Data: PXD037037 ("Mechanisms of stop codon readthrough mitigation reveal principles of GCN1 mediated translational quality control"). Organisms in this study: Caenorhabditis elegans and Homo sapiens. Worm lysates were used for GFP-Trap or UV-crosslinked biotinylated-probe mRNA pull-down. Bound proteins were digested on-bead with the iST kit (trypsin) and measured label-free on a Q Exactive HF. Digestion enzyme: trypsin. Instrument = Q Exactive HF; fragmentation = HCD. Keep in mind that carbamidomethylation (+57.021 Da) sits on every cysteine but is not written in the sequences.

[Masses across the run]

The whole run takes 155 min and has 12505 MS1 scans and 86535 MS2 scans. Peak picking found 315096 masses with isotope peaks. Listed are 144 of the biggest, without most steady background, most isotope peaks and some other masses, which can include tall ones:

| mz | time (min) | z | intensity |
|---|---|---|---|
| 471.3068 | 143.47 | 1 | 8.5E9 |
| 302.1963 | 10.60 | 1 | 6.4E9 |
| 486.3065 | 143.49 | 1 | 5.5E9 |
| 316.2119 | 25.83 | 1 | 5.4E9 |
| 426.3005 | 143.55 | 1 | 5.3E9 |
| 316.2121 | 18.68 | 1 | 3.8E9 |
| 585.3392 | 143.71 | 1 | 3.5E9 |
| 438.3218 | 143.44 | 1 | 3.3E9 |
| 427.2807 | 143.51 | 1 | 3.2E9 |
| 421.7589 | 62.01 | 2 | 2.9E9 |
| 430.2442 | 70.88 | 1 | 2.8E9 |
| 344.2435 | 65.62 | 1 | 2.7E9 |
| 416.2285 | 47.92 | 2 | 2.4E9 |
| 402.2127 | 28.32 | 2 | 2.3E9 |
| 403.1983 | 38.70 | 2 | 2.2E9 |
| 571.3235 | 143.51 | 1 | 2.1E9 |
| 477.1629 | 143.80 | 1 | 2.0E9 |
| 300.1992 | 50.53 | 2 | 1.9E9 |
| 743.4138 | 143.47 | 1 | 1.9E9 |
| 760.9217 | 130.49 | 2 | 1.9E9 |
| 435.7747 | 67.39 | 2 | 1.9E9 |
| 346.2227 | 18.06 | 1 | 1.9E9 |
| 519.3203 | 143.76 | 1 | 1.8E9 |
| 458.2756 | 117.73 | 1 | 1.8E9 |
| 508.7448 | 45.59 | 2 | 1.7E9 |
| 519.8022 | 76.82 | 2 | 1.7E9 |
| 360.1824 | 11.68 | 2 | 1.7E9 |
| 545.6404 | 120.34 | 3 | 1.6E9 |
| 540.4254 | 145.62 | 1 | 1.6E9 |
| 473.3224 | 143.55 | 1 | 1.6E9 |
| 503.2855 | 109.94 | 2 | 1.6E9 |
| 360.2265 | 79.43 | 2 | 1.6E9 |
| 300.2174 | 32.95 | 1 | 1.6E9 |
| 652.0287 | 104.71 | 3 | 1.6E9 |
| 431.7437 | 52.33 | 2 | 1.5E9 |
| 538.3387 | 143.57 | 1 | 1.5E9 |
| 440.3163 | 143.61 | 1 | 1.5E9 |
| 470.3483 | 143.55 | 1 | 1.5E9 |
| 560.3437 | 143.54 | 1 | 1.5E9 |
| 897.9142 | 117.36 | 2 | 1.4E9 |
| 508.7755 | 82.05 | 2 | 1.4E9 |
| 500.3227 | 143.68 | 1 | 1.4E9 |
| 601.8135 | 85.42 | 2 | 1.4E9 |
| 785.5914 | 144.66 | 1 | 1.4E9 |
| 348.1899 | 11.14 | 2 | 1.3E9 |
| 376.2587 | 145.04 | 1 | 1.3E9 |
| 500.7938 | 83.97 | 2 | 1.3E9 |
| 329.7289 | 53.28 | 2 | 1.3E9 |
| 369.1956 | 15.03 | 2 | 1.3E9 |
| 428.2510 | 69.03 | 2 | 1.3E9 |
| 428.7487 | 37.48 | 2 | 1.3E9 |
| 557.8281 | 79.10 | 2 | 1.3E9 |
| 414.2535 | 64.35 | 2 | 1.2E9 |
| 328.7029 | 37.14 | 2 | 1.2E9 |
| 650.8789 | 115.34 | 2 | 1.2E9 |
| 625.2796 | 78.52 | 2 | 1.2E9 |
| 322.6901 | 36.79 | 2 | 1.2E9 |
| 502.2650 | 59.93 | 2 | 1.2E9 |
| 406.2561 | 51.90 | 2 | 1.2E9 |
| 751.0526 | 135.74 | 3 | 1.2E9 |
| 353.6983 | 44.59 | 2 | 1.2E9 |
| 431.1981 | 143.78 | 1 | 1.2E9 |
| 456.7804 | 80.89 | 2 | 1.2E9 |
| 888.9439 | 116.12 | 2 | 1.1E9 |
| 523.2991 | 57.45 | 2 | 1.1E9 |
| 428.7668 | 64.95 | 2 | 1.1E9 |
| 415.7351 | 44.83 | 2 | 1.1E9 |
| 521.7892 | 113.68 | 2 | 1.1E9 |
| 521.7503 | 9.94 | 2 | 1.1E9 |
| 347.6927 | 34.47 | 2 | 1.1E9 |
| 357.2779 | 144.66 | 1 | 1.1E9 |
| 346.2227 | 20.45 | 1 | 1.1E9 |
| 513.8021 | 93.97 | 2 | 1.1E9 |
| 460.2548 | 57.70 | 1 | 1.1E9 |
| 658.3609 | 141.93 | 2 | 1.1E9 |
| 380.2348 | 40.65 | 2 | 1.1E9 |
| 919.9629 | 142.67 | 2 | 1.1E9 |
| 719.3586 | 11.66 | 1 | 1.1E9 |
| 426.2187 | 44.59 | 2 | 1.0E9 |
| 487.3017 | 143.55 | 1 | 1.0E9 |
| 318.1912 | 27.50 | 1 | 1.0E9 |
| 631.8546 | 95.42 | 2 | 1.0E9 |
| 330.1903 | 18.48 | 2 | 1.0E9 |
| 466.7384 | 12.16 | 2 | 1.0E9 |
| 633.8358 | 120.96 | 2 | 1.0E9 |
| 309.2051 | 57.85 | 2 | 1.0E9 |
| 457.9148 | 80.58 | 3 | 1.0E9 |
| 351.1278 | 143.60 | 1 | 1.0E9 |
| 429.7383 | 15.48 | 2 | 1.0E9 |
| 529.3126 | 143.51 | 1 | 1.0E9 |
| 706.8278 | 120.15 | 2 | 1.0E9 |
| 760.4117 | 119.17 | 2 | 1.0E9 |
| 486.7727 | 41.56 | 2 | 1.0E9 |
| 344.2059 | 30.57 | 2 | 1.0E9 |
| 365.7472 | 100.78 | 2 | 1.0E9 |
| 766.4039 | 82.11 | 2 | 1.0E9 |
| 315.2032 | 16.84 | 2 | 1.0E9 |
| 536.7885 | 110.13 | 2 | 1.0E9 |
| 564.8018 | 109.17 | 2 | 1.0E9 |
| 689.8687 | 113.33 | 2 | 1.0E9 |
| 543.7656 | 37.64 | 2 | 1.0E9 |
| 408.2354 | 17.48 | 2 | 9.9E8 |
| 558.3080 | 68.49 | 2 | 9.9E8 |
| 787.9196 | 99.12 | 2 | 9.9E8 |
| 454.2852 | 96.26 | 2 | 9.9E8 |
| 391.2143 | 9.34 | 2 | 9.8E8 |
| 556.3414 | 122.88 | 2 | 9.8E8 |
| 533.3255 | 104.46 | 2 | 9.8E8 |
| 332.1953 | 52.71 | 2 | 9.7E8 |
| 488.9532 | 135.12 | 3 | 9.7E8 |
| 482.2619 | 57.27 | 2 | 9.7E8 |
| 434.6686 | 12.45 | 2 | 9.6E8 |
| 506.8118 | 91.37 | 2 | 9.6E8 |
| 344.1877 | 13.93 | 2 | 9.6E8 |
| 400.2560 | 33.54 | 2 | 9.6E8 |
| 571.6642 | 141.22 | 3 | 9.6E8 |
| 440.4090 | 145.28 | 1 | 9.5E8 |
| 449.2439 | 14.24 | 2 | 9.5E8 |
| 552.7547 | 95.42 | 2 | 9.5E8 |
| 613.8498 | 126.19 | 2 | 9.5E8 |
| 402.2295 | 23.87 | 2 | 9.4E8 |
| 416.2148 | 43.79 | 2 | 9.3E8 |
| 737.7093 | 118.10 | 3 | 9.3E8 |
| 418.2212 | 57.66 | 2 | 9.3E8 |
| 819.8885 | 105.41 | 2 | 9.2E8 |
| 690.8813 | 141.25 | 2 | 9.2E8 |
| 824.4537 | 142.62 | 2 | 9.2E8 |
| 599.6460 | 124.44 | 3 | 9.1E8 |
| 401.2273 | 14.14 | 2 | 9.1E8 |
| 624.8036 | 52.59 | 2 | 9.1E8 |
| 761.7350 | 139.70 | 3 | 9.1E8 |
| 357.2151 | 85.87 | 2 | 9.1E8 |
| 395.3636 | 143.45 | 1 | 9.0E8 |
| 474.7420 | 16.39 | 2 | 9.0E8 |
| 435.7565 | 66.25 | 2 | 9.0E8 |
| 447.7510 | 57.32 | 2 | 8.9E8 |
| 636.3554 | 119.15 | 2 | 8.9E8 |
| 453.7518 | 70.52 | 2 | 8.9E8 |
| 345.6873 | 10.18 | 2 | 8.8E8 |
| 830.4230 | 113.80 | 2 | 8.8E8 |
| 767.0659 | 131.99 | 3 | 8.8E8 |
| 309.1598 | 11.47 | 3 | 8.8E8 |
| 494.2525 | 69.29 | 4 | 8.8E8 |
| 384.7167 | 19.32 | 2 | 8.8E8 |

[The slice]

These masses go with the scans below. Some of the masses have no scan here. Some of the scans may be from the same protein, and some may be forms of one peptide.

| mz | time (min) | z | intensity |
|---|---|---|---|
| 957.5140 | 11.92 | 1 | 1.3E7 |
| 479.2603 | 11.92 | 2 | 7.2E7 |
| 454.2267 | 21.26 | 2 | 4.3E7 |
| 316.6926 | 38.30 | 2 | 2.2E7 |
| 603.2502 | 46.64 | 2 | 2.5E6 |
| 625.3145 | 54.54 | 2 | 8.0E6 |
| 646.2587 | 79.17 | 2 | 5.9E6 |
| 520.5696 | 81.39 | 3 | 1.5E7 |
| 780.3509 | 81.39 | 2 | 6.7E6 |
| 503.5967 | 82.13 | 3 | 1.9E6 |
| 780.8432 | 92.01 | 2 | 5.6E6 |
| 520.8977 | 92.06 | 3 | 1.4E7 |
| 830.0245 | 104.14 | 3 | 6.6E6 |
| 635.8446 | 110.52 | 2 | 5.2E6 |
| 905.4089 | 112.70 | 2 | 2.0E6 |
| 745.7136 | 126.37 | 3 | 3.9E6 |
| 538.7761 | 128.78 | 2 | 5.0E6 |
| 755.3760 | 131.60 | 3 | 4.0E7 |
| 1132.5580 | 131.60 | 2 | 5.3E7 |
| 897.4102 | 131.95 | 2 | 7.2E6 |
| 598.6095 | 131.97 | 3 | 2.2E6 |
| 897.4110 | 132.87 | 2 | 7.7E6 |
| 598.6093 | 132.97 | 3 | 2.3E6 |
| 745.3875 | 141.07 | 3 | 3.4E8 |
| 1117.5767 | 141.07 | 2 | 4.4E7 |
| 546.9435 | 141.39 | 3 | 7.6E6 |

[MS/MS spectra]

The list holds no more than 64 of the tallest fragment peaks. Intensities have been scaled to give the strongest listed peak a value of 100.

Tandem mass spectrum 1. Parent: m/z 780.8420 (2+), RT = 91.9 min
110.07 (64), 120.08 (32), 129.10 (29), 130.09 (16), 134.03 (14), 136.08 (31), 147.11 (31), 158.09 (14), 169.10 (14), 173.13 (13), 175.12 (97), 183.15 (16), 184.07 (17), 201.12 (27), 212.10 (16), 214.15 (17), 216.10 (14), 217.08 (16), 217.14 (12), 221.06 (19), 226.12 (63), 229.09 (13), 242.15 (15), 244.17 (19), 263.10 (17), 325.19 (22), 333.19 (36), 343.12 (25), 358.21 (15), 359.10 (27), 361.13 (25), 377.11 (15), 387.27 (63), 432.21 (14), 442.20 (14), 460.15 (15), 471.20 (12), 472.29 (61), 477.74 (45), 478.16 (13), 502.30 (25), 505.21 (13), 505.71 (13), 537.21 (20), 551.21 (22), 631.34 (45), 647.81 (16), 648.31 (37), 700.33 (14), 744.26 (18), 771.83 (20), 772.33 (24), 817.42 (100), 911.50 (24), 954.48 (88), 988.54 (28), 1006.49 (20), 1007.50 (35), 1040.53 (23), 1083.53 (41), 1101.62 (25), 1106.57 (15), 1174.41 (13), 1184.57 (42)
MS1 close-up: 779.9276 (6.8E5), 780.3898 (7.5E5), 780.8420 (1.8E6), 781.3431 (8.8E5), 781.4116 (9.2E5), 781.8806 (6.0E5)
Putative peptide: CSQ[Deamidated]TEHWEDLVR
Estimated confidence: 95%
Protein: Probable clathrin heavy chain 1 (chc-1, P34574)
Peak annotations: 110.07 = immonium H | 158.09 = y1-NH3 | 175.12 = y1 | 217.08 = SQ[Deamidated] internal | 359.10 = b3-H2O | 377.11 = b3 | 387.27 = y3 | 460.15 = b4-H2O | 477.74 = y7²⁺ | 478.16 = b4 | 502.30 = y4 | 631.34 = y5 | 648.31 = y10-H2O²⁺ | 744.26 = b6 | 771.83 = p-H2O²⁺ | 772.33 = p-NH3²⁺ | 817.42 = y6 | 954.48 = y7 | 1083.53 = y8 | 1174.41 = b9 | 1184.57 = y9

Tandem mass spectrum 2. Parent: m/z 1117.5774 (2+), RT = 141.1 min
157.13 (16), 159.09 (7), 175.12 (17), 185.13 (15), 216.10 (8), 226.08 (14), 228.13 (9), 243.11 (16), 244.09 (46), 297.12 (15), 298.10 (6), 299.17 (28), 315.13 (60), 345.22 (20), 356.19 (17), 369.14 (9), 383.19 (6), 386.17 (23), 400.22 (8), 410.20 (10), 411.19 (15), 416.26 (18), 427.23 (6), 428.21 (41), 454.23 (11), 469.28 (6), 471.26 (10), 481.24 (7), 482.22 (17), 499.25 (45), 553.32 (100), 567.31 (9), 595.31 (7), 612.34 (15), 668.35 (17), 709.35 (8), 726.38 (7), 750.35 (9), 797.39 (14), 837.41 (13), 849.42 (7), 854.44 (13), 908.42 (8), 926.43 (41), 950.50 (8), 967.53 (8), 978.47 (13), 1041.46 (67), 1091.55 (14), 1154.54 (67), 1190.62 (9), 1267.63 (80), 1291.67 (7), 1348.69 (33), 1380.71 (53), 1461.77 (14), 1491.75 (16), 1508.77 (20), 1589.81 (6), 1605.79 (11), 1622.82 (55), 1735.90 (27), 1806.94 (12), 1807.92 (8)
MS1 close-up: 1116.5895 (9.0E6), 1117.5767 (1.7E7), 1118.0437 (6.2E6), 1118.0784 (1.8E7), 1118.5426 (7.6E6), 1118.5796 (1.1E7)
Putative peptide: AINEALNQLLIDEEDHAGLR
Estimated confidence: 99%
Protein: Probable clathrin heavy chain 1 (chc-1, P34574)
Peak annotations: 157.13 = a2 | 175.12 = y1 | 185.13 = b2 | 216.10 = NE-CO internal | 226.08 = NE-H2O internal | 228.13 = IN internal | 243.11 = NQ internal | 244.09 = NE internal | 297.12 = NEA-H2O internal | 299.17 = b3 | 315.13 = NEA internal | 345.22 = y3 | 356.19 = LNQ internal | 400.22 = a4 | 410.20 = b4-H2O | 411.19 = b4-NH3 | 416.26 = y4 | 427.23 = ALNQ internal | 428.21 = b4 | 469.28 = LNQL internal | 471.26 = a5 | 481.24 = b5-H2O | 482.22 = b5-NH3 | 499.25 = b5 | 553.32 = y5 | 595.31 = b6-NH3 | 612.34 = b6 | 668.35 = y6 | 709.35 = b7-NH3 | 726.38 = b7 | 797.39 = y7 | 837.41 = b8-NH3 | 854.44 = b8 | 908.42 = y8-H2O | 926.43 = y8 | 950.50 = b9-NH3 | 967.53 = b9 | 1041.46 = y9 | 1154.54 = y10 | 1267.63 = y11 | 1380.71 = y12 | 1491.75 = y13-NH3 | 1508.77 = y13 | 1605.79 = y14-NH3 | 1622.82 = y14 | 1735.90 = y15 | 1806.94 = y16
Probably mixed in: WNTENQLGTVIEVNEQFGR (2+, m/z 1117.55): 750.35 = y6 | 849.42 = y7 | 978.47 = y8 | 1091.55 = y9 | 1190.62 = y10 | 1291.67 = y11 | 1348.69 = y12 | 1461.77 = y13

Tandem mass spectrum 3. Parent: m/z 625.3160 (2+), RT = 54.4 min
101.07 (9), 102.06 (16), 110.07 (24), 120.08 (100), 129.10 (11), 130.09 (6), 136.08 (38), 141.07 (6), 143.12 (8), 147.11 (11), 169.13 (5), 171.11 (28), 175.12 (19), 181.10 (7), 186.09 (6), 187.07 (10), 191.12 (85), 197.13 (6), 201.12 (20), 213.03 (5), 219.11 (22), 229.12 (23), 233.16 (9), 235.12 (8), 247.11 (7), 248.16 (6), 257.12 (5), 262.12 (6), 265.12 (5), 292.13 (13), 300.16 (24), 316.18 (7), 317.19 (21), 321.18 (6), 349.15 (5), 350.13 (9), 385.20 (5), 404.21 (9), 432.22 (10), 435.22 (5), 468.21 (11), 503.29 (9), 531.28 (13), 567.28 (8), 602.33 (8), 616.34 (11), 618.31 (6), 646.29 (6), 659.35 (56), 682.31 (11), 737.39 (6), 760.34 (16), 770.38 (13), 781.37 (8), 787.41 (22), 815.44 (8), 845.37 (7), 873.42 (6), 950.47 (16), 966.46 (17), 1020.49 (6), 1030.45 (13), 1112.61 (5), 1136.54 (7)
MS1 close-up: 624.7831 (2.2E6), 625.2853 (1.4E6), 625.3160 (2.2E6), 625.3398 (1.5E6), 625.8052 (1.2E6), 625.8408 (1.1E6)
Putative peptide: LGEYQGAVDAAR
Estimated confidence: 99%
Protein: Probable clathrin heavy chain 1 (chc-1, P34574)
Peak annotations: 101.07 = immonium Q | 102.06 = immonium E | 136.08 = immonium Y | 143.12 = a2 | 171.11 = b2 | 175.12 = y1 | 257.12 = QGA internal | 300.16 = b3 | 317.19 = y3 | 349.15 = YQG internal | 350.13 = GEY internal | 385.20 = y8-H2O²⁺ | 432.22 = y4 | 602.33 = y6 | 659.35 = y7 | 770.38 = y8-NH3 | 787.41 = y8 | 950.47 = y9 | 1136.54 = y11
Probably mixed in: AFGGAYDVM[Oxidation]SSK (2+, m/z 624.78): 147.11 = y1 | 219.11 = b2 | 468.21 = y4 | 567.28 = y5 | 682.31 = y6 | 845.37 = y7 | 1030.45 = y10

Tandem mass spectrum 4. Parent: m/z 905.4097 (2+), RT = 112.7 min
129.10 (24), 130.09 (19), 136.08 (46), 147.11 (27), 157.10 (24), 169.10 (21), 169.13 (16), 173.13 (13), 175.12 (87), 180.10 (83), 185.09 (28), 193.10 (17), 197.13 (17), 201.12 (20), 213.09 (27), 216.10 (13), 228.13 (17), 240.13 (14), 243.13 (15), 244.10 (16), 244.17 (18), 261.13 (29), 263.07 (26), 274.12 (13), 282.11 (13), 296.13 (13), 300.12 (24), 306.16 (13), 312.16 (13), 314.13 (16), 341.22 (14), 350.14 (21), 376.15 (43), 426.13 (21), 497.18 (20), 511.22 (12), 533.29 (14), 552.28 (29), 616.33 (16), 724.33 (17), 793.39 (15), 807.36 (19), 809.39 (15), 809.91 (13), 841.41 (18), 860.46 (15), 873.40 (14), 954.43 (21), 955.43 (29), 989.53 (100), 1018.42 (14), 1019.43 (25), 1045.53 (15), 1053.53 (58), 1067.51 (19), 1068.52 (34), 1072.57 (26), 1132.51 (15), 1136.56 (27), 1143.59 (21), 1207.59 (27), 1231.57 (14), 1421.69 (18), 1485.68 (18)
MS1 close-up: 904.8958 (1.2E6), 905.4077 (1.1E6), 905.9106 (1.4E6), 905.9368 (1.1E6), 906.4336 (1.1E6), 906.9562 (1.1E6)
Putative peptide: IM[Oxidation]DYAM[Dioxidation]PYMIQVMR
Estimated confidence: 20%
Other possibilities: IM[Oxidation]DYAMPYM[Dioxidation]IQVMR (20%); none of these (60%)
Protein: Probable clathrin heavy chain 1 (chc-1, P34574), if the peptide is right
Peak annotations (best match): 136.08 = immonium Y | 175.12 = y1 | 197.13 = b2-CH4SO | 261.13 = b2 | 306.16 = y2 | 312.16 = b3-CH4SO | 376.15 = b3 | 533.29 = y4 | 873.40 = p-CH4SO²⁺

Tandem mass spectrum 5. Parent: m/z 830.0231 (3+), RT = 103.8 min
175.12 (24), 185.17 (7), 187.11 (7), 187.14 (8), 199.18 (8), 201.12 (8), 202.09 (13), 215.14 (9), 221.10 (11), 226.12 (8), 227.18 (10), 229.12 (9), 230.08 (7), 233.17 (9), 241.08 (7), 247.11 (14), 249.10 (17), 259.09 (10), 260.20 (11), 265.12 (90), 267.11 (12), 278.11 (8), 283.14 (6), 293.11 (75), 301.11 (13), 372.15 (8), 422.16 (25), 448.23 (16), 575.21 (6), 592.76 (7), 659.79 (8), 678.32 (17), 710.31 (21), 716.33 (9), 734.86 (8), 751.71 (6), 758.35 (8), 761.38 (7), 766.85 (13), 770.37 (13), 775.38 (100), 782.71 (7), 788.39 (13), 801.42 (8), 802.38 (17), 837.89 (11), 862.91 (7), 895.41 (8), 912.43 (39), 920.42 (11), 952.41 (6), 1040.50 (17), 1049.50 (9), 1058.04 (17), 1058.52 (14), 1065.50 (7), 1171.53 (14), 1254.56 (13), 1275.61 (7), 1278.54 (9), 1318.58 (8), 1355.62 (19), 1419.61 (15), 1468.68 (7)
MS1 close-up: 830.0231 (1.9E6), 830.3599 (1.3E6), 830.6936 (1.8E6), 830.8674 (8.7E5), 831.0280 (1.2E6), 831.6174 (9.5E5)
Putative peptide: YEEYDNAALTM[Oxidation]MQHPTESWR
Estimated confidence: 95%
Protein: Probable clathrin heavy chain 1 (chc-1, P34574)
Peak annotations: 175.12 = y1 | 187.14 = LT-CO internal | 215.14 = LT internal | 230.08 = DN internal | 241.08 = EE-H2O internal | 259.09 = EE internal | 265.12 = a2 | 293.11 = b2 | 301.11 = DNA internal | 372.15 = DNAA internal | 422.16 = b3 | 448.23 = y3 | 659.79 = y10²⁺ | 678.32 = y5 | 710.31 = y11²⁺ | 734.86 = y12-CH4SO²⁺ | 758.35 = y6-NH3 | 766.85 = y12²⁺ | 770.37 = y13-CH4SO²⁺ | 775.38 = y6 | 802.38 = y13²⁺ | 837.89 = y14²⁺ | 895.41 = y7-NH3 | 912.43 = y7 | 920.42 = y16-CH4SO²⁺ | 952.41 = y16²⁺ | 1040.50 = y8 | 1171.53 = y9 | 1254.56 = y10-CH4SO | 1318.58 = y10 | 1355.62 = y11-CH4SO | 1419.61 = y11

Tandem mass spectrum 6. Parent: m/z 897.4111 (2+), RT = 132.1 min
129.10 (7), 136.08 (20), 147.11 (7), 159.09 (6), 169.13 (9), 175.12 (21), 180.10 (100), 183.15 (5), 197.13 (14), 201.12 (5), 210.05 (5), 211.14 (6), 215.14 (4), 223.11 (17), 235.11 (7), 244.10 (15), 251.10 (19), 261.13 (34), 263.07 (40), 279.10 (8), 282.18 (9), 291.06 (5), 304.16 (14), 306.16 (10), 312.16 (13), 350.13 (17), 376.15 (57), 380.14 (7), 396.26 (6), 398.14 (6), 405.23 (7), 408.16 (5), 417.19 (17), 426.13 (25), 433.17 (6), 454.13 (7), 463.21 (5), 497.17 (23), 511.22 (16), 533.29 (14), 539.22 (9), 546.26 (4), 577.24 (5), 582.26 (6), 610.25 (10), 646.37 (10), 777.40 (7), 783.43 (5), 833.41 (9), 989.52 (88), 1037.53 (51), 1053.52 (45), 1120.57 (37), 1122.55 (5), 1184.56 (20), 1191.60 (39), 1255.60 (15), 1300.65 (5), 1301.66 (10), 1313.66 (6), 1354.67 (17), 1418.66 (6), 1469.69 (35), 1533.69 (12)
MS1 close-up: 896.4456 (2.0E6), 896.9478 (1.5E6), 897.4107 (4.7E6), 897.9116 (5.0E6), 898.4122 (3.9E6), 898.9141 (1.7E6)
Putative peptide: IM[Oxidation]DYAM[Oxidation]PYMIQVMR
Estimated confidence: 85%
Other possibilities: IM[Oxidation]DYAMPYM[Oxidation]IQVMR (10%)
Protein: Probable clathrin heavy chain 1 (chc-1, P34574)
Peak annotations (best match): 136.08 = immonium Y | 175.12 = y1 | 197.13 = b2-CH4SO | 261.13 = b2 | 306.16 = y2 | 312.16 = b3-CH4SO | 350.13 = DYA internal | 376.15 = b3 | 405.23 = y3 | 408.16 = M[Oxidation]PY internal | 426.13 = M[Oxidation]DY internal | 497.17 = M[Oxidation]DYA internal | 511.22 = a4 | 533.29 = y4 | 539.22 = b4 | 546.26 = b5-CH4SO | 582.26 = a5 | 610.25 = b5 | 646.37 = y5 | 777.40 = y6 | 1037.53 = y8 | 1120.57 = y9-CH4SO | 1184.56 = y9 | 1191.60 = y10-CH4SO | 1255.60 = y10 | 1354.67 = y11-CH4SO | 1418.66 = y11 | 1469.69 = y12-CH4SO | 1533.69 = y12

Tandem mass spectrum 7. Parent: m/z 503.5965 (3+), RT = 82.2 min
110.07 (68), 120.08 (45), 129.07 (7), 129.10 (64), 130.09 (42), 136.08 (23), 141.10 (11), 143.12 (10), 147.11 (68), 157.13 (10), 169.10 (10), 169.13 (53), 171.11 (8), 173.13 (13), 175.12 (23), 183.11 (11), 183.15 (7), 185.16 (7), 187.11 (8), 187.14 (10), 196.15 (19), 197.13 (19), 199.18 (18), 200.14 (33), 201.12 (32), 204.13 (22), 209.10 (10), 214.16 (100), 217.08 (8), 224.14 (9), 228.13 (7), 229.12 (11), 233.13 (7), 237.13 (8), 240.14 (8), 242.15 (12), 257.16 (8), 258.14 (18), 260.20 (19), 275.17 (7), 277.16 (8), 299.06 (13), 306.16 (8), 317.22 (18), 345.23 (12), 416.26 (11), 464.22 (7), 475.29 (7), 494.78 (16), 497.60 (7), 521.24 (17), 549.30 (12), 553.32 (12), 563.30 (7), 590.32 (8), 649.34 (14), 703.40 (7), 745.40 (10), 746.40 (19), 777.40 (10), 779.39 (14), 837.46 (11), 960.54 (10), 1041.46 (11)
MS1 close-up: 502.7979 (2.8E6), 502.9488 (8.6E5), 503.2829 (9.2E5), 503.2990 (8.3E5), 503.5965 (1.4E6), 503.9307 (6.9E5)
Against scan 2, this peptide measures about 725.37 Da lighter. Shared peaks include scan 2's y1, y3, y4, y5 and y9. Moved by the same mass: scan 2's b9 to 242.15 (b2 here).
Putative peptide: QLLIDEEDHAGLR
Estimated confidence: 90%
Protein: Probable clathrin heavy chain 1 (chc-1, P34574)
Peak annotations: 110.07 = immonium H | 175.12 = y1 | 214.16 = a2 | 224.14 = b2-H2O | 242.15 = b2 | 277.16 = y5²⁺ | 345.23 = y3 | 416.26 = y4 | 497.60 = p-H2O³⁺ | 521.24 = y9²⁺ | 553.32 = y5 | 1041.46 = y9

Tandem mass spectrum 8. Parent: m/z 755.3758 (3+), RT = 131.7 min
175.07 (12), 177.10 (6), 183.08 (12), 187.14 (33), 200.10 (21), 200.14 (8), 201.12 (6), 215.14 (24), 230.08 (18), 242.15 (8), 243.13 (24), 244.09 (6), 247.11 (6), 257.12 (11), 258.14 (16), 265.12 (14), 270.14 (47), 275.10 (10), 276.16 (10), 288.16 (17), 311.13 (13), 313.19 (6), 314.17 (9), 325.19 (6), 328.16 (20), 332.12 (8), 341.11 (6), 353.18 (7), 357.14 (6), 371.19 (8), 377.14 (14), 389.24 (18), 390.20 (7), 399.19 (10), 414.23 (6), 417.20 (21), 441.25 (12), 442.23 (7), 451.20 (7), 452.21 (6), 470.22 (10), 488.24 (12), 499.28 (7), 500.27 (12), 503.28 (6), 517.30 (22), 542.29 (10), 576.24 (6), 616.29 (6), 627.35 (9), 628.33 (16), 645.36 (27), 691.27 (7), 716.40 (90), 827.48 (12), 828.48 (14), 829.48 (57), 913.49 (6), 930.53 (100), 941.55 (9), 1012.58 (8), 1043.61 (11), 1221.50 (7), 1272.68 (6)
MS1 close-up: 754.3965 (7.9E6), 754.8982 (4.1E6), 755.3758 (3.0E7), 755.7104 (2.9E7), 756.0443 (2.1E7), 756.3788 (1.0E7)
Putative peptide: SSIEAQDNFDNITLAQQLEK
Estimated confidence: 99%
Protein: Probable clathrin heavy chain 1 (chc-1, P34574)
Peak annotations: 175.07 = b2 | 187.14 = IT-CO internal | 200.10 = AQ internal | 201.12 = SI internal | 215.14 = IT internal | 230.08 = DN internal | 242.15 = QL internal | 243.13 = IE internal | 244.09 = QD internal | 257.12 = QQ internal | 258.14 = y2-H2O | 270.14 = b3-H2O | 276.16 = y2 | 288.16 = b3 | 313.19 = LAQ internal | 314.17 = y5-H2O²⁺ | 328.16 = AQQ internal | 377.14 = DNF internal | 389.24 = y3 | 399.19 = b4-H2O | 414.23 = TLAQ internal | 417.20 = b4 | 441.25 = LAQQ internal | 442.23 = IEAQ internal | 470.22 = b5-H2O | 488.24 = b5 | 499.28 = y4-H2O | 500.27 = y4-NH3 | 517.30 = y4 | 616.29 = b6 | 627.35 = y5-H2O | 628.33 = y5-NH3 | 645.36 = y5 | 716.40 = y6 | 829.48 = y7 | 913.49 = y8-NH3 | 930.53 = y8 | 1043.61 = y9 | 1221.50 = b11 | 1272.68 = y11

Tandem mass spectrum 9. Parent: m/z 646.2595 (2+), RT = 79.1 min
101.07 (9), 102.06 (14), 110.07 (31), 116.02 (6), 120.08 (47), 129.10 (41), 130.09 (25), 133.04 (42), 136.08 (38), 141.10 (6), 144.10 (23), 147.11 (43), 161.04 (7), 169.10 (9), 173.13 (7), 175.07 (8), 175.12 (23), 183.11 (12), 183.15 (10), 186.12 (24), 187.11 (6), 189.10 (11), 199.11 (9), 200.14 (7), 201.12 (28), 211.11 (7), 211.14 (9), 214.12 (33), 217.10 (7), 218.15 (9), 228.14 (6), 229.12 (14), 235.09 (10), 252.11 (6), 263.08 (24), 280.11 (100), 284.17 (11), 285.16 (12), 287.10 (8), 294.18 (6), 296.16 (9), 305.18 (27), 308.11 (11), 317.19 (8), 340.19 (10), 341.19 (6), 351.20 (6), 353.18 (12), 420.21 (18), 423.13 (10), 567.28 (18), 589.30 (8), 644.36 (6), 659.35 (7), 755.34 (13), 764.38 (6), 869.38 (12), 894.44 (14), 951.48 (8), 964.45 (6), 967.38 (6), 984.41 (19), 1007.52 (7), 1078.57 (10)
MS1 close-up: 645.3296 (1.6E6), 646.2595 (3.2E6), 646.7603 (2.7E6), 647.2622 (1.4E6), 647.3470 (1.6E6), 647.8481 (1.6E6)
Putative peptide: CFDNGMFDSAK
Estimated confidence: 99%
Protein: Probable clathrin heavy chain 1 (chc-1, P34574)
Peak annotations: 120.08 = immonium F | 129.10 = y1-H2O | 130.09 = y1-NH3 | 133.04 = a1 | 147.11 = y1 | 200.14 = y2-H2O | 201.12 = y2-NH3 | 218.15 = y2 | 280.11 = a2 | 287.10 = DNG internal | 305.18 = y3 | 308.11 = b2 | 420.21 = y4 | 423.13 = b3 | 567.28 = y5 | 755.34 = y7 | 869.38 = y8 | 967.38 = y9-NH3 | 984.41 = y9

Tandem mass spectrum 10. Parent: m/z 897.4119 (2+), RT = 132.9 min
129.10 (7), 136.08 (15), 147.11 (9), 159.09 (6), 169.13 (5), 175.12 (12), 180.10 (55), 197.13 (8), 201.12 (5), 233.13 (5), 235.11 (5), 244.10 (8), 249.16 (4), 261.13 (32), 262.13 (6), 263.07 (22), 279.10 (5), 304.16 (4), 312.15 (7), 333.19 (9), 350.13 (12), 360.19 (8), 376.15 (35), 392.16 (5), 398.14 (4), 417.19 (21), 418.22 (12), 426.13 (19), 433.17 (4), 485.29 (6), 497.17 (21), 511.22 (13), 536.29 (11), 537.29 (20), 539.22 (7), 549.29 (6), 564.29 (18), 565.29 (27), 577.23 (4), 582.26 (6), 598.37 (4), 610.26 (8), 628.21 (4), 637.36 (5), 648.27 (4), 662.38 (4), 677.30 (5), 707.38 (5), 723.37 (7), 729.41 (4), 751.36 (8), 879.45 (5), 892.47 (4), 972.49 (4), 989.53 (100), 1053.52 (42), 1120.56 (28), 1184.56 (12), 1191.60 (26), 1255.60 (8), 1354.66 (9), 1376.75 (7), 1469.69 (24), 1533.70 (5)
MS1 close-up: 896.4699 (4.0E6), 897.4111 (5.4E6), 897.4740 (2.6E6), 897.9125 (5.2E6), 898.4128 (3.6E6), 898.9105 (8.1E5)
Same precursor as scan 6. A modification may sit on another residue here, which would move the fragments between the two sites. Recurring here: scan 6's b2, b3, b4, b5, y1, y9, y10 and y12.
Putative peptide: IM[Oxidation]DYAMPYMIQVM[Oxidation]R
Estimated confidence: 95%
Protein: Probable clathrin heavy chain 1 (chc-1, P34574)
Peak annotations: 136.08 = immonium Y | 175.12 = y1 | 197.13 = b2-CH4SO | 233.13 = a2 | 261.13 = b2 | 312.15 = b3-CH4SO | 350.13 = DYA internal | 376.15 = b3 | 392.16 = MPY internal | 426.13 = M[Oxidation]DY internal | 485.29 = y4-CH4SO | 497.17 = M[Oxidation]DYA internal | 511.22 = a4 | 539.22 = b4 | 549.29 = y4 | 582.26 = a5 | 598.37 = y5-CH4SO | 610.26 = b5 | 662.38 = y5 | 677.30 = b6-CH4SO | 729.41 = y6-CH4SO | 892.47 = y7-CH4SO | 989.53 = y8-CH4SO | 1053.52 = y8 | 1120.56 = y9-CH4SO | 1184.56 = y9 | 1191.60 = y10-CH4SO | 1255.60 = y10 | 1354.66 = y11-CH4SO | 1469.69 = y12-CH4SO | 1533.70 = y12

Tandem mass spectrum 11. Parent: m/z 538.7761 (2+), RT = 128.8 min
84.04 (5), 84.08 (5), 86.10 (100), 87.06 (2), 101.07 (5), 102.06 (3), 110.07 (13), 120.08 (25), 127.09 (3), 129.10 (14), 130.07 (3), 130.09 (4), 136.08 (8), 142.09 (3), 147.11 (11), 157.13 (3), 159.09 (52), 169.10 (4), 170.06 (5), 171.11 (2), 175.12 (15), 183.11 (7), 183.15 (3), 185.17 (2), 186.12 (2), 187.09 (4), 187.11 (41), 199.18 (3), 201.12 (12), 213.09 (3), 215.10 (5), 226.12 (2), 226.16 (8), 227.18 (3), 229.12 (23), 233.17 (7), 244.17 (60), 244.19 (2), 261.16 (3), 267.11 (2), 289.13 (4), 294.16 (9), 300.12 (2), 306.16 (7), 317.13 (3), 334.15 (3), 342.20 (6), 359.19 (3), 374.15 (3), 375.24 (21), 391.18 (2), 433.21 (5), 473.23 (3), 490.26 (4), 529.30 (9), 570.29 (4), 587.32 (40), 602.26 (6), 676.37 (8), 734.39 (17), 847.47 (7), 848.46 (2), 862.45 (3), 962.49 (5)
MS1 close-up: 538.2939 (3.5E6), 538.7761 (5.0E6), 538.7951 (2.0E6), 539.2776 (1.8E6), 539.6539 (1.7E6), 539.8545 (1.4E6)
Putative peptide: DVWFGIDPK
Estimated confidence: 99%
Protein: Serine/threonine-protein kinase/endoribonuclease ire-1 (ire-1, Q09499)
Peak annotations: 84.08 = immonium K-NH3 | 86.10 = immonium L/I | 120.08 = immonium F | 129.10 = y1-H2O | 130.09 = y1-NH3 | 147.11 = y1 | 159.09 = immonium W | 171.11 = GI internal | 187.11 = a2 | 213.09 = DP internal | 215.10 = b2 | 226.16 = y2-H2O | 244.17 = y2 | 306.16 = WF-CO internal | 334.15 = WF internal | 359.19 = y3 | 391.18 = WFG internal | 433.21 = FGID internal | 529.30 = y5 | 676.37 = y6 | 862.45 = y7
Probably mixed in: LDIFPDSLR (2+, m/z 538.29): 175.12 = y1 | 229.12 = b2 | 342.20 = b3 | 375.24 = y3 | 490.26 = y4 | 587.32 = y5 | 734.39 = y6 | 847.47 = y7 | 962.49 = y8

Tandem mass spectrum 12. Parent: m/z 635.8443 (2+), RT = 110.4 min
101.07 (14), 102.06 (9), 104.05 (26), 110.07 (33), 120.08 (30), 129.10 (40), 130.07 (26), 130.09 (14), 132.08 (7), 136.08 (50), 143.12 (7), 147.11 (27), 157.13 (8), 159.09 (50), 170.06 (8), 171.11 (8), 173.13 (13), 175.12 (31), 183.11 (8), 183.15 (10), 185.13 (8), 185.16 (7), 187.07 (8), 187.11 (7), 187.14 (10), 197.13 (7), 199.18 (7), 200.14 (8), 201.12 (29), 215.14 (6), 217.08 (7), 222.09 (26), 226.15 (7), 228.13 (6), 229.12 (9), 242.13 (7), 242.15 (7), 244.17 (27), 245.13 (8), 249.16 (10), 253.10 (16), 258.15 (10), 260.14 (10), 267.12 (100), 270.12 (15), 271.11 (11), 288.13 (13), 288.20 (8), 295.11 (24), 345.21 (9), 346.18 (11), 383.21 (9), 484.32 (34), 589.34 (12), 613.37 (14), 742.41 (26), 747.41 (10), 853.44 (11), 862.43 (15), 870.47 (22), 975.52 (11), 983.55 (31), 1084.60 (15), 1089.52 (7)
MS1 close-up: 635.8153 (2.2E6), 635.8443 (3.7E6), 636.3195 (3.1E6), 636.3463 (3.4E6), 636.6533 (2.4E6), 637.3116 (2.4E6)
Putative peptide: WTLQEEPVLR
Estimated confidence: 99%
Protein: Serine/threonine-protein kinase/endoribonuclease ire-1 (ire-1, Q09499)
Peak annotations: 101.07 = immonium Q | 102.06 = immonium E | 159.09 = immonium W | 175.12 = y1 | 260.14 = a2 | 270.12 = b2-H2O | 288.13 = b2 | 288.20 = y2 | 383.21 = b3-H2O | 484.32 = y4 | 613.37 = y5 | 742.41 = y6 | 853.44 = y7-NH3 | 870.47 = y7 | 983.55 = y8 | 1084.60 = y9

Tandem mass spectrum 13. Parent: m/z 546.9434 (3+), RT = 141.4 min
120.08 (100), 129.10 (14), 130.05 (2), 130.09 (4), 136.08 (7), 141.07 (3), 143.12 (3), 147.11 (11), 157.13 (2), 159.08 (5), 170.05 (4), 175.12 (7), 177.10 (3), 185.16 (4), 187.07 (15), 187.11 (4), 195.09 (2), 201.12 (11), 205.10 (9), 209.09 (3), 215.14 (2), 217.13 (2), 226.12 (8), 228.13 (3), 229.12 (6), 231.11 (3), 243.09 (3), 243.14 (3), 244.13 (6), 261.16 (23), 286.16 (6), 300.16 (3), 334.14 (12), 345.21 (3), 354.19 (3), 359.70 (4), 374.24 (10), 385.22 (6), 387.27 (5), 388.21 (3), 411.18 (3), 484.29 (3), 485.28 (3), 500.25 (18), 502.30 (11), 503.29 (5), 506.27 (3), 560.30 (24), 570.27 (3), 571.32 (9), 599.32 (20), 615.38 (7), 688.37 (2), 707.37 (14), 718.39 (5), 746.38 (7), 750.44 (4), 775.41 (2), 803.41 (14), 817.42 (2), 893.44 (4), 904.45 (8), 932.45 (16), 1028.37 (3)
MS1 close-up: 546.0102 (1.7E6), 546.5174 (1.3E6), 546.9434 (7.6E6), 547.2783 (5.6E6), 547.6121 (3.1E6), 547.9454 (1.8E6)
Putative peptide: DLRDVFGEFGEINK
Estimated confidence: 99%
Protein: RRM domain-containing protein (rsp-8, Q9XTZ2)
Peak annotations: 120.08 = immonium F | 129.10 = y1-H2O | 130.09 = y1-NH3 | 147.11 = y1 | 159.08 = GE-CO internal | 177.10 = FG-CO internal | 187.07 = GE internal | 201.12 = a2 | 205.10 = FG internal | 228.13 = IN internal | 229.12 = b2 | 243.14 = y4-H2O²⁺ | 244.13 = y2-NH3 | 261.16 = y2 | 300.16 = GEI internal | 334.14 = FGE internal | 354.19 = y6²⁺ | 374.24 = y3 | 385.22 = b3 | 484.29 = LRDV internal | 485.28 = y4-H2O | 500.25 = b4 | 560.30 = y5 | 571.32 = a5 | 599.32 = b5 | 707.37 = y6 | 718.39 = a6 | 746.38 = b6 | 775.41 = a7 | 803.41 = b7 | 893.44 = y8 | 904.45 = a8 | 932.45 = b8

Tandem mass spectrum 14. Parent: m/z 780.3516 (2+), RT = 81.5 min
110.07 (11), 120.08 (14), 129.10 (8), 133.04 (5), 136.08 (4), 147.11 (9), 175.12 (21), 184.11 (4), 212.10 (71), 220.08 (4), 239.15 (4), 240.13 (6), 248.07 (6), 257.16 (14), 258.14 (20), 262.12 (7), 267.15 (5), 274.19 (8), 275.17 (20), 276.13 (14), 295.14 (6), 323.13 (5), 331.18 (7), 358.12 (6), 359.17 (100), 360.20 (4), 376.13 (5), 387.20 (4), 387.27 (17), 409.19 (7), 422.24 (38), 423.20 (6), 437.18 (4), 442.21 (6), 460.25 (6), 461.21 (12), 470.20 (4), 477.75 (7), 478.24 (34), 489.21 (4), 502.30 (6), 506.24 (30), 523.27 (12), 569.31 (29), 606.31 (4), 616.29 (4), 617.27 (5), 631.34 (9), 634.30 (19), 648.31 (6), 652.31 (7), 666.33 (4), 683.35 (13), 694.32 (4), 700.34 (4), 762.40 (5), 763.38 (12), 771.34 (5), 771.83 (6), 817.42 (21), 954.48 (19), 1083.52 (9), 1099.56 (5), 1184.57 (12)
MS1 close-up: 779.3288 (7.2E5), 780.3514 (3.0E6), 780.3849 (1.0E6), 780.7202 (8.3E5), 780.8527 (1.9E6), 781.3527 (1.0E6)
Compared with scan 1, this peptide measures about 0.98 Da lighter. Shared peaks include scan 1's y3, y4, y5, y6, y7, y7²⁺, y8 and y9. Shifted by that mass: that scan's b3 to 376.13.
Putative peptide: CSQTEHWEDLVR
Estimated confidence: 99%
Protein: Probable clathrin heavy chain 1 (chc-1, P34574)
Peak annotations: 110.07 = immonium H | 133.04 = a1 | 175.12 = y1 | 220.08 = a2 | 248.07 = b2 | 257.16 = y2-NH3 | 274.19 = y2 | 358.12 = b3-H2O | 376.13 = b3 | 387.27 = y3 | 477.75 = y7²⁺ | 502.30 = y4 | 631.34 = y5 | 648.31 = y10-NH3²⁺ | 700.34 = y11²⁺ | 771.34 = p-H2O²⁺ | 771.83 = p-NH3²⁺ | 817.42 = y6 | 954.48 = y7 | 1083.52 = y8 | 1184.57 = y9

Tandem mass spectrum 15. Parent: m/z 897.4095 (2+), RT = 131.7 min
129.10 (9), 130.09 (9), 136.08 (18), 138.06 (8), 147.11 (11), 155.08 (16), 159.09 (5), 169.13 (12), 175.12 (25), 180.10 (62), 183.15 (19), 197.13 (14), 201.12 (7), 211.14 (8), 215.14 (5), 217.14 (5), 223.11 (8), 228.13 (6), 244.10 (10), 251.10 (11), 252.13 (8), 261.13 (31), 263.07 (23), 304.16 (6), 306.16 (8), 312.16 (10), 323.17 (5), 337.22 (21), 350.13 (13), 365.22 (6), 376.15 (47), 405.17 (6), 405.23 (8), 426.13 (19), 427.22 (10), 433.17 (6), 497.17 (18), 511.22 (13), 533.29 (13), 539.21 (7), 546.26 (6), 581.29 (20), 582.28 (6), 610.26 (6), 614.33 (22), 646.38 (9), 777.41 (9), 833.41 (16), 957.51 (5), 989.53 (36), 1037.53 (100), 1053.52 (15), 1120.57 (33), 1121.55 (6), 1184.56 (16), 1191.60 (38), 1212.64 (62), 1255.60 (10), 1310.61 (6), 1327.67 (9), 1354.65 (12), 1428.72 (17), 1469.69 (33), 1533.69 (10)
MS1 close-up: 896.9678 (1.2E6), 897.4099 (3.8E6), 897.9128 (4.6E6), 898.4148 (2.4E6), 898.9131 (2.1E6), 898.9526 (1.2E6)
Same precursor as scan 6 and at about the same time. Shared peaks include that scan's y3, y4, y5, y6, y8, y9, y10 and y12.
Putative peptide: IM[Oxidation]DYAM[Oxidation]PYMIQVMR
Estimated confidence: 98%
Protein: Probable clathrin heavy chain 1 (chc-1, P34574)
Peak annotations: 136.08 = immonium Y | 175.12 = y1 | 197.13 = b2-CH4SO | 261.13 = b2 | 306.16 = y2 | 312.16 = b3-CH4SO | 350.13 = DYA internal | 376.15 = b3 | 405.23 = y3 | 426.13 = M[Oxidation]DY internal | 497.17 = M[Oxidation]DYA internal | 533.29 = y4 | 546.26 = b5-CH4SO | 610.26 = b5 | 646.38 = y5 | 777.41 = y6 | 1037.53 = y8 | 1120.57 = y9-CH4SO | 1184.56 = y9 | 1191.60 = y10-CH4SO | 1255.60 = y10 | 1469.69 = y12-CH4SO | 1533.69 = y12

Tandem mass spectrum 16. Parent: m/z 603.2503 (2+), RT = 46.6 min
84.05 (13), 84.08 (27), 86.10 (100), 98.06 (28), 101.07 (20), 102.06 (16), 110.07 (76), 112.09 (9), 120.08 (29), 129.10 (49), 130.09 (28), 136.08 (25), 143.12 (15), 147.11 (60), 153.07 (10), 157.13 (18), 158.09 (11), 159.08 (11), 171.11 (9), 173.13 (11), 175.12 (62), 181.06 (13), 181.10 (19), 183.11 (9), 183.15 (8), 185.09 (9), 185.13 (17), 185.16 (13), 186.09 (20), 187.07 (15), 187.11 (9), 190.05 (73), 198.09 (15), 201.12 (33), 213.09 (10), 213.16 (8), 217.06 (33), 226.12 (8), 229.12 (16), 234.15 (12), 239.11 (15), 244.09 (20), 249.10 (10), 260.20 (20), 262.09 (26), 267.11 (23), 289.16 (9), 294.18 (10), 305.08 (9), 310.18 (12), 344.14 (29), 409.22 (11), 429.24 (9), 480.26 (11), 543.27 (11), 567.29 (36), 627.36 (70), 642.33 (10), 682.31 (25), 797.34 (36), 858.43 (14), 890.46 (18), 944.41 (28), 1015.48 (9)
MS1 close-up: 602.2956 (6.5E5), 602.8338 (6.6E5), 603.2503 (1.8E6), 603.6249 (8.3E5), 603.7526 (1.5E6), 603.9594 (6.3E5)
Putative peptide: M[Oxidation]NFDDSAAYR
Estimated confidence: 99%
Protein: Succinate--CoA ligase [GDP-forming] subunit beta, mitochondrial (sucg-1, P53589)
Peak annotations: 112.09 = immonium R-NH3 | 120.08 = immonium F | 136.08 = immonium Y | 158.09 = y1-NH3 | 175.12 = y1 | 198.09 = b2-CH4SO | 262.09 = b2 | 409.22 = y3 | 480.26 = y4 | 567.29 = y5 | 682.31 = y6 | 797.34 = y7 | 944.41 = y8

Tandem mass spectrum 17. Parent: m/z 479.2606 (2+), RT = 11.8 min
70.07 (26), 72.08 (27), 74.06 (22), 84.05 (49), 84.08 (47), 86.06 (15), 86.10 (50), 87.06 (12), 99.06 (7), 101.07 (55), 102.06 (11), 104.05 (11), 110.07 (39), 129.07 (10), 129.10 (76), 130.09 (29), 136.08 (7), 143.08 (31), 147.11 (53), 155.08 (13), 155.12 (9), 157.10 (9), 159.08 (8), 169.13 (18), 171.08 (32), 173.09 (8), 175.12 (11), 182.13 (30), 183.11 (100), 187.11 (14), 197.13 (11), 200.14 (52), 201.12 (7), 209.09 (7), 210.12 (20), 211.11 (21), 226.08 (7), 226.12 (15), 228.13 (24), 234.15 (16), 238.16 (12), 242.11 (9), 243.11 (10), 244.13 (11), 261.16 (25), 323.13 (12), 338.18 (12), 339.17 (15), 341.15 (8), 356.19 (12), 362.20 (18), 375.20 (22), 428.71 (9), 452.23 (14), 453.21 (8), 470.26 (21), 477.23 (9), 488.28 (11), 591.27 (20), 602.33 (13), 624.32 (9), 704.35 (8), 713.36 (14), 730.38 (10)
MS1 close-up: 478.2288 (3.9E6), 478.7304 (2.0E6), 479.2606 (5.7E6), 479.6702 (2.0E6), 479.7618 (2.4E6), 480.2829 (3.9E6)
Putative peptide: QVQNLNNK
Estimated confidence: 99%
Protein: Probable clathrin heavy chain 1 (chc-1, P34574)
Peak annotations: 72.08 = immonium V | 84.05 = immonium Q-NH3 | 84.08 = immonium K-NH3 | 86.10 = immonium L/I | 87.06 = immonium N | 101.07 = a1 | 129.10 = y1-H2O | 130.09 = y1-NH3 | 147.11 = y1 | 200.14 = a2 | 210.12 = b2-H2O | 211.11 = b2-NH3 | 228.13 = b2 | 244.13 = y2-NH3 | 261.16 = y2 | 338.18 = b3-H2O | 339.17 = b3-NH3 | 356.19 = b3 | 375.20 = y3 | 452.23 = b4-H2O | 453.21 = b4-NH3 | 470.26 = p-H2O²⁺ | 488.28 = y4 | 602.33 = y5 | 713.36 = y6-NH3 | 730.38 = y6

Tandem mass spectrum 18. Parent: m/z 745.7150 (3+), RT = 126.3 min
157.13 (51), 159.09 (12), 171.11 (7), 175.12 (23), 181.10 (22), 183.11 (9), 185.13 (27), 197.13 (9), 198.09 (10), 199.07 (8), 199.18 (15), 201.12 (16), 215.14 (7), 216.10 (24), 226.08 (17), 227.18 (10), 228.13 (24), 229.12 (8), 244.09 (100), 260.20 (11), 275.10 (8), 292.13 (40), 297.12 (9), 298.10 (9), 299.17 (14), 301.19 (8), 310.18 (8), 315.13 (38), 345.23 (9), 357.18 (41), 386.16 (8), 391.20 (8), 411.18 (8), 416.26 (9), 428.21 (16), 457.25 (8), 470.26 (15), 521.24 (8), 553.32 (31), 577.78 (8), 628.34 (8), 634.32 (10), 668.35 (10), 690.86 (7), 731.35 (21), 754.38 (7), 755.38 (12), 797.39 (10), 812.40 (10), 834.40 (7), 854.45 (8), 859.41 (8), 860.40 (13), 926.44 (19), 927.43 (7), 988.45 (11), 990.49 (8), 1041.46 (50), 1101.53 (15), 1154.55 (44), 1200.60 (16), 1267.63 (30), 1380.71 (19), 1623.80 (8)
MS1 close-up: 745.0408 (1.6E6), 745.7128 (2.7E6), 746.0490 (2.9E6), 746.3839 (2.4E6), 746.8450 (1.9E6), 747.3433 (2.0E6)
Against scan 2, the neutral mass is about 0.98 Da heavier. The peaks in common include that scan's y5, y6, y7, y8, y9, y10, y11 and y12. Moved by the same mass: scan 2's y14 to 1623.80.
Putative peptide: AINEALNQ[Deamidated]LLIDEEDHAGLR
Estimated confidence: 70%
Other possibilities: AINEALN[Deamidated]QLLIDEEDHAGLR (30%)
Protein: Probable clathrin heavy chain 1 (chc-1, P34574)
Peak annotations (best match): 157.13 = a2 | 171.11 = GL internal | 175.12 = y1 | 185.13 = b2 | 199.18 = LL-CO internal | 216.10 = NE-CO internal | 226.08 = NE-H2O internal | 227.18 = LL internal | 228.13 = IN internal | 244.09 = NE internal | 297.12 = NEA-H2O internal | 299.17 = b3 | 315.13 = NEA internal | 345.23 = y3 | 357.18 = INE internal | 411.18 = b4-NH3 | 416.26 = y4 | 428.21 = b4 | 470.26 = LNQ[Deamidated]L internal | 521.24 = y9²⁺ | 553.32 = y5 | 577.78 = y10²⁺ | 634.32 = y11²⁺ | 668.35 = y6 | 690.86 = y12²⁺ | 755.38 = y13²⁺ | 797.39 = y7 | 812.40 = y14²⁺ | 926.44 = y8 | 1041.46 = y9 | 1154.55 = y10 | 1267.63 = y11 | 1380.71 = y12 | 1623.80 = y14

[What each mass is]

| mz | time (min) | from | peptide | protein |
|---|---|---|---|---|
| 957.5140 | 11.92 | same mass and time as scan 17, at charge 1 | QVQNLNNK | chc-1 |
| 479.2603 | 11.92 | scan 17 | QVQNLNNK | chc-1 |
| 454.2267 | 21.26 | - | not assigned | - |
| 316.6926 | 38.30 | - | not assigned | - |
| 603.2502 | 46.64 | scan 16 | M[Oxidation]NFDDSAAYR | sucg-1 |
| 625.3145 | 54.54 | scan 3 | LGEYQGAVDAAR | chc-1 |
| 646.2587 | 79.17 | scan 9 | CFDNGMFDSAK | chc-1 |
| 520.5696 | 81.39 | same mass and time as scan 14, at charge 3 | CSQTEHWEDLVR | chc-1 |
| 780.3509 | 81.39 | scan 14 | CSQTEHWEDLVR | chc-1 |
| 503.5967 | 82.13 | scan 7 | QLLIDEEDHAGLR | chc-1 |
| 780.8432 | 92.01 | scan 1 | CSQ[Deamidated]TEHWEDLVR | chc-1 |
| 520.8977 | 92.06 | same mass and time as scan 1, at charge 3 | CSQ[Deamidated]TEHWEDLVR | chc-1 |
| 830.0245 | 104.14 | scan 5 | YEEYDNAALTM[Oxidation]MQHPTESWR | chc-1 |
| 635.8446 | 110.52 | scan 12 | WTLQEEPVLR | ire-1 |
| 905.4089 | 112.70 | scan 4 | IM[Oxidation]DYAM[Dioxidation]PYMIQVMR (only a guess) | chc-1, if the peptide is right |
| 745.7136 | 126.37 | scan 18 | AINEALNQ[Deamidated]LLIDEEDHAGLR (site uncertain) | chc-1 |
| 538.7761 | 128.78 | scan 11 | DVWFGIDPK | ire-1 |
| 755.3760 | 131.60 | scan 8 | SSIEAQDNFDNITLAQQLEK | chc-1 |
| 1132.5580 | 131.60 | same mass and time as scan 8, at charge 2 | SSIEAQDNFDNITLAQQLEK | chc-1 |
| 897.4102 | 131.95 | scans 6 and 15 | IM[Oxidation]DYAM[Oxidation]PYMIQVMR | chc-1 |
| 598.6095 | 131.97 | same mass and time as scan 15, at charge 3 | IM[Oxidation]DYAM[Oxidation]PYMIQVMR | chc-1 |
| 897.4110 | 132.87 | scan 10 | IM[Oxidation]DYAMPYMIQVM[Oxidation]R | chc-1 |
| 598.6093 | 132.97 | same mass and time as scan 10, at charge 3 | IM[Oxidation]DYAMPYMIQVM[Oxidation]R | chc-1 |
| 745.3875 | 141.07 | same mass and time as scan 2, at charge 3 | AINEALNQLLIDEEDHAGLR | chc-1 |
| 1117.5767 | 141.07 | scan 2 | AINEALNQLLIDEEDHAGLR | chc-1 |
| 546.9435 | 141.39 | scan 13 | DLRDVFGEFGEINK | rsp-8 |

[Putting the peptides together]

- Scans 1, 2, 3, 5, 6, 7, 8, 9, 10, 14, 15, 17 and 18: 9 peptides of Probable clathrin heavy chain 1 (chc-1, P34574). These scans cover residues 1146-1157, 1207-1217, 1236-1247, 1370-1389, 1456-1503 and 1593-1606 of its 1681 residues. Scan 4 may belong here too.
- Scans 11 and 12: 2 peptides of Serine/threonine-protein kinase/endoribonuclease ire-1 (ire-1, Q09499). These scans cover residues 66-75 and 133-141 of its 967 residues.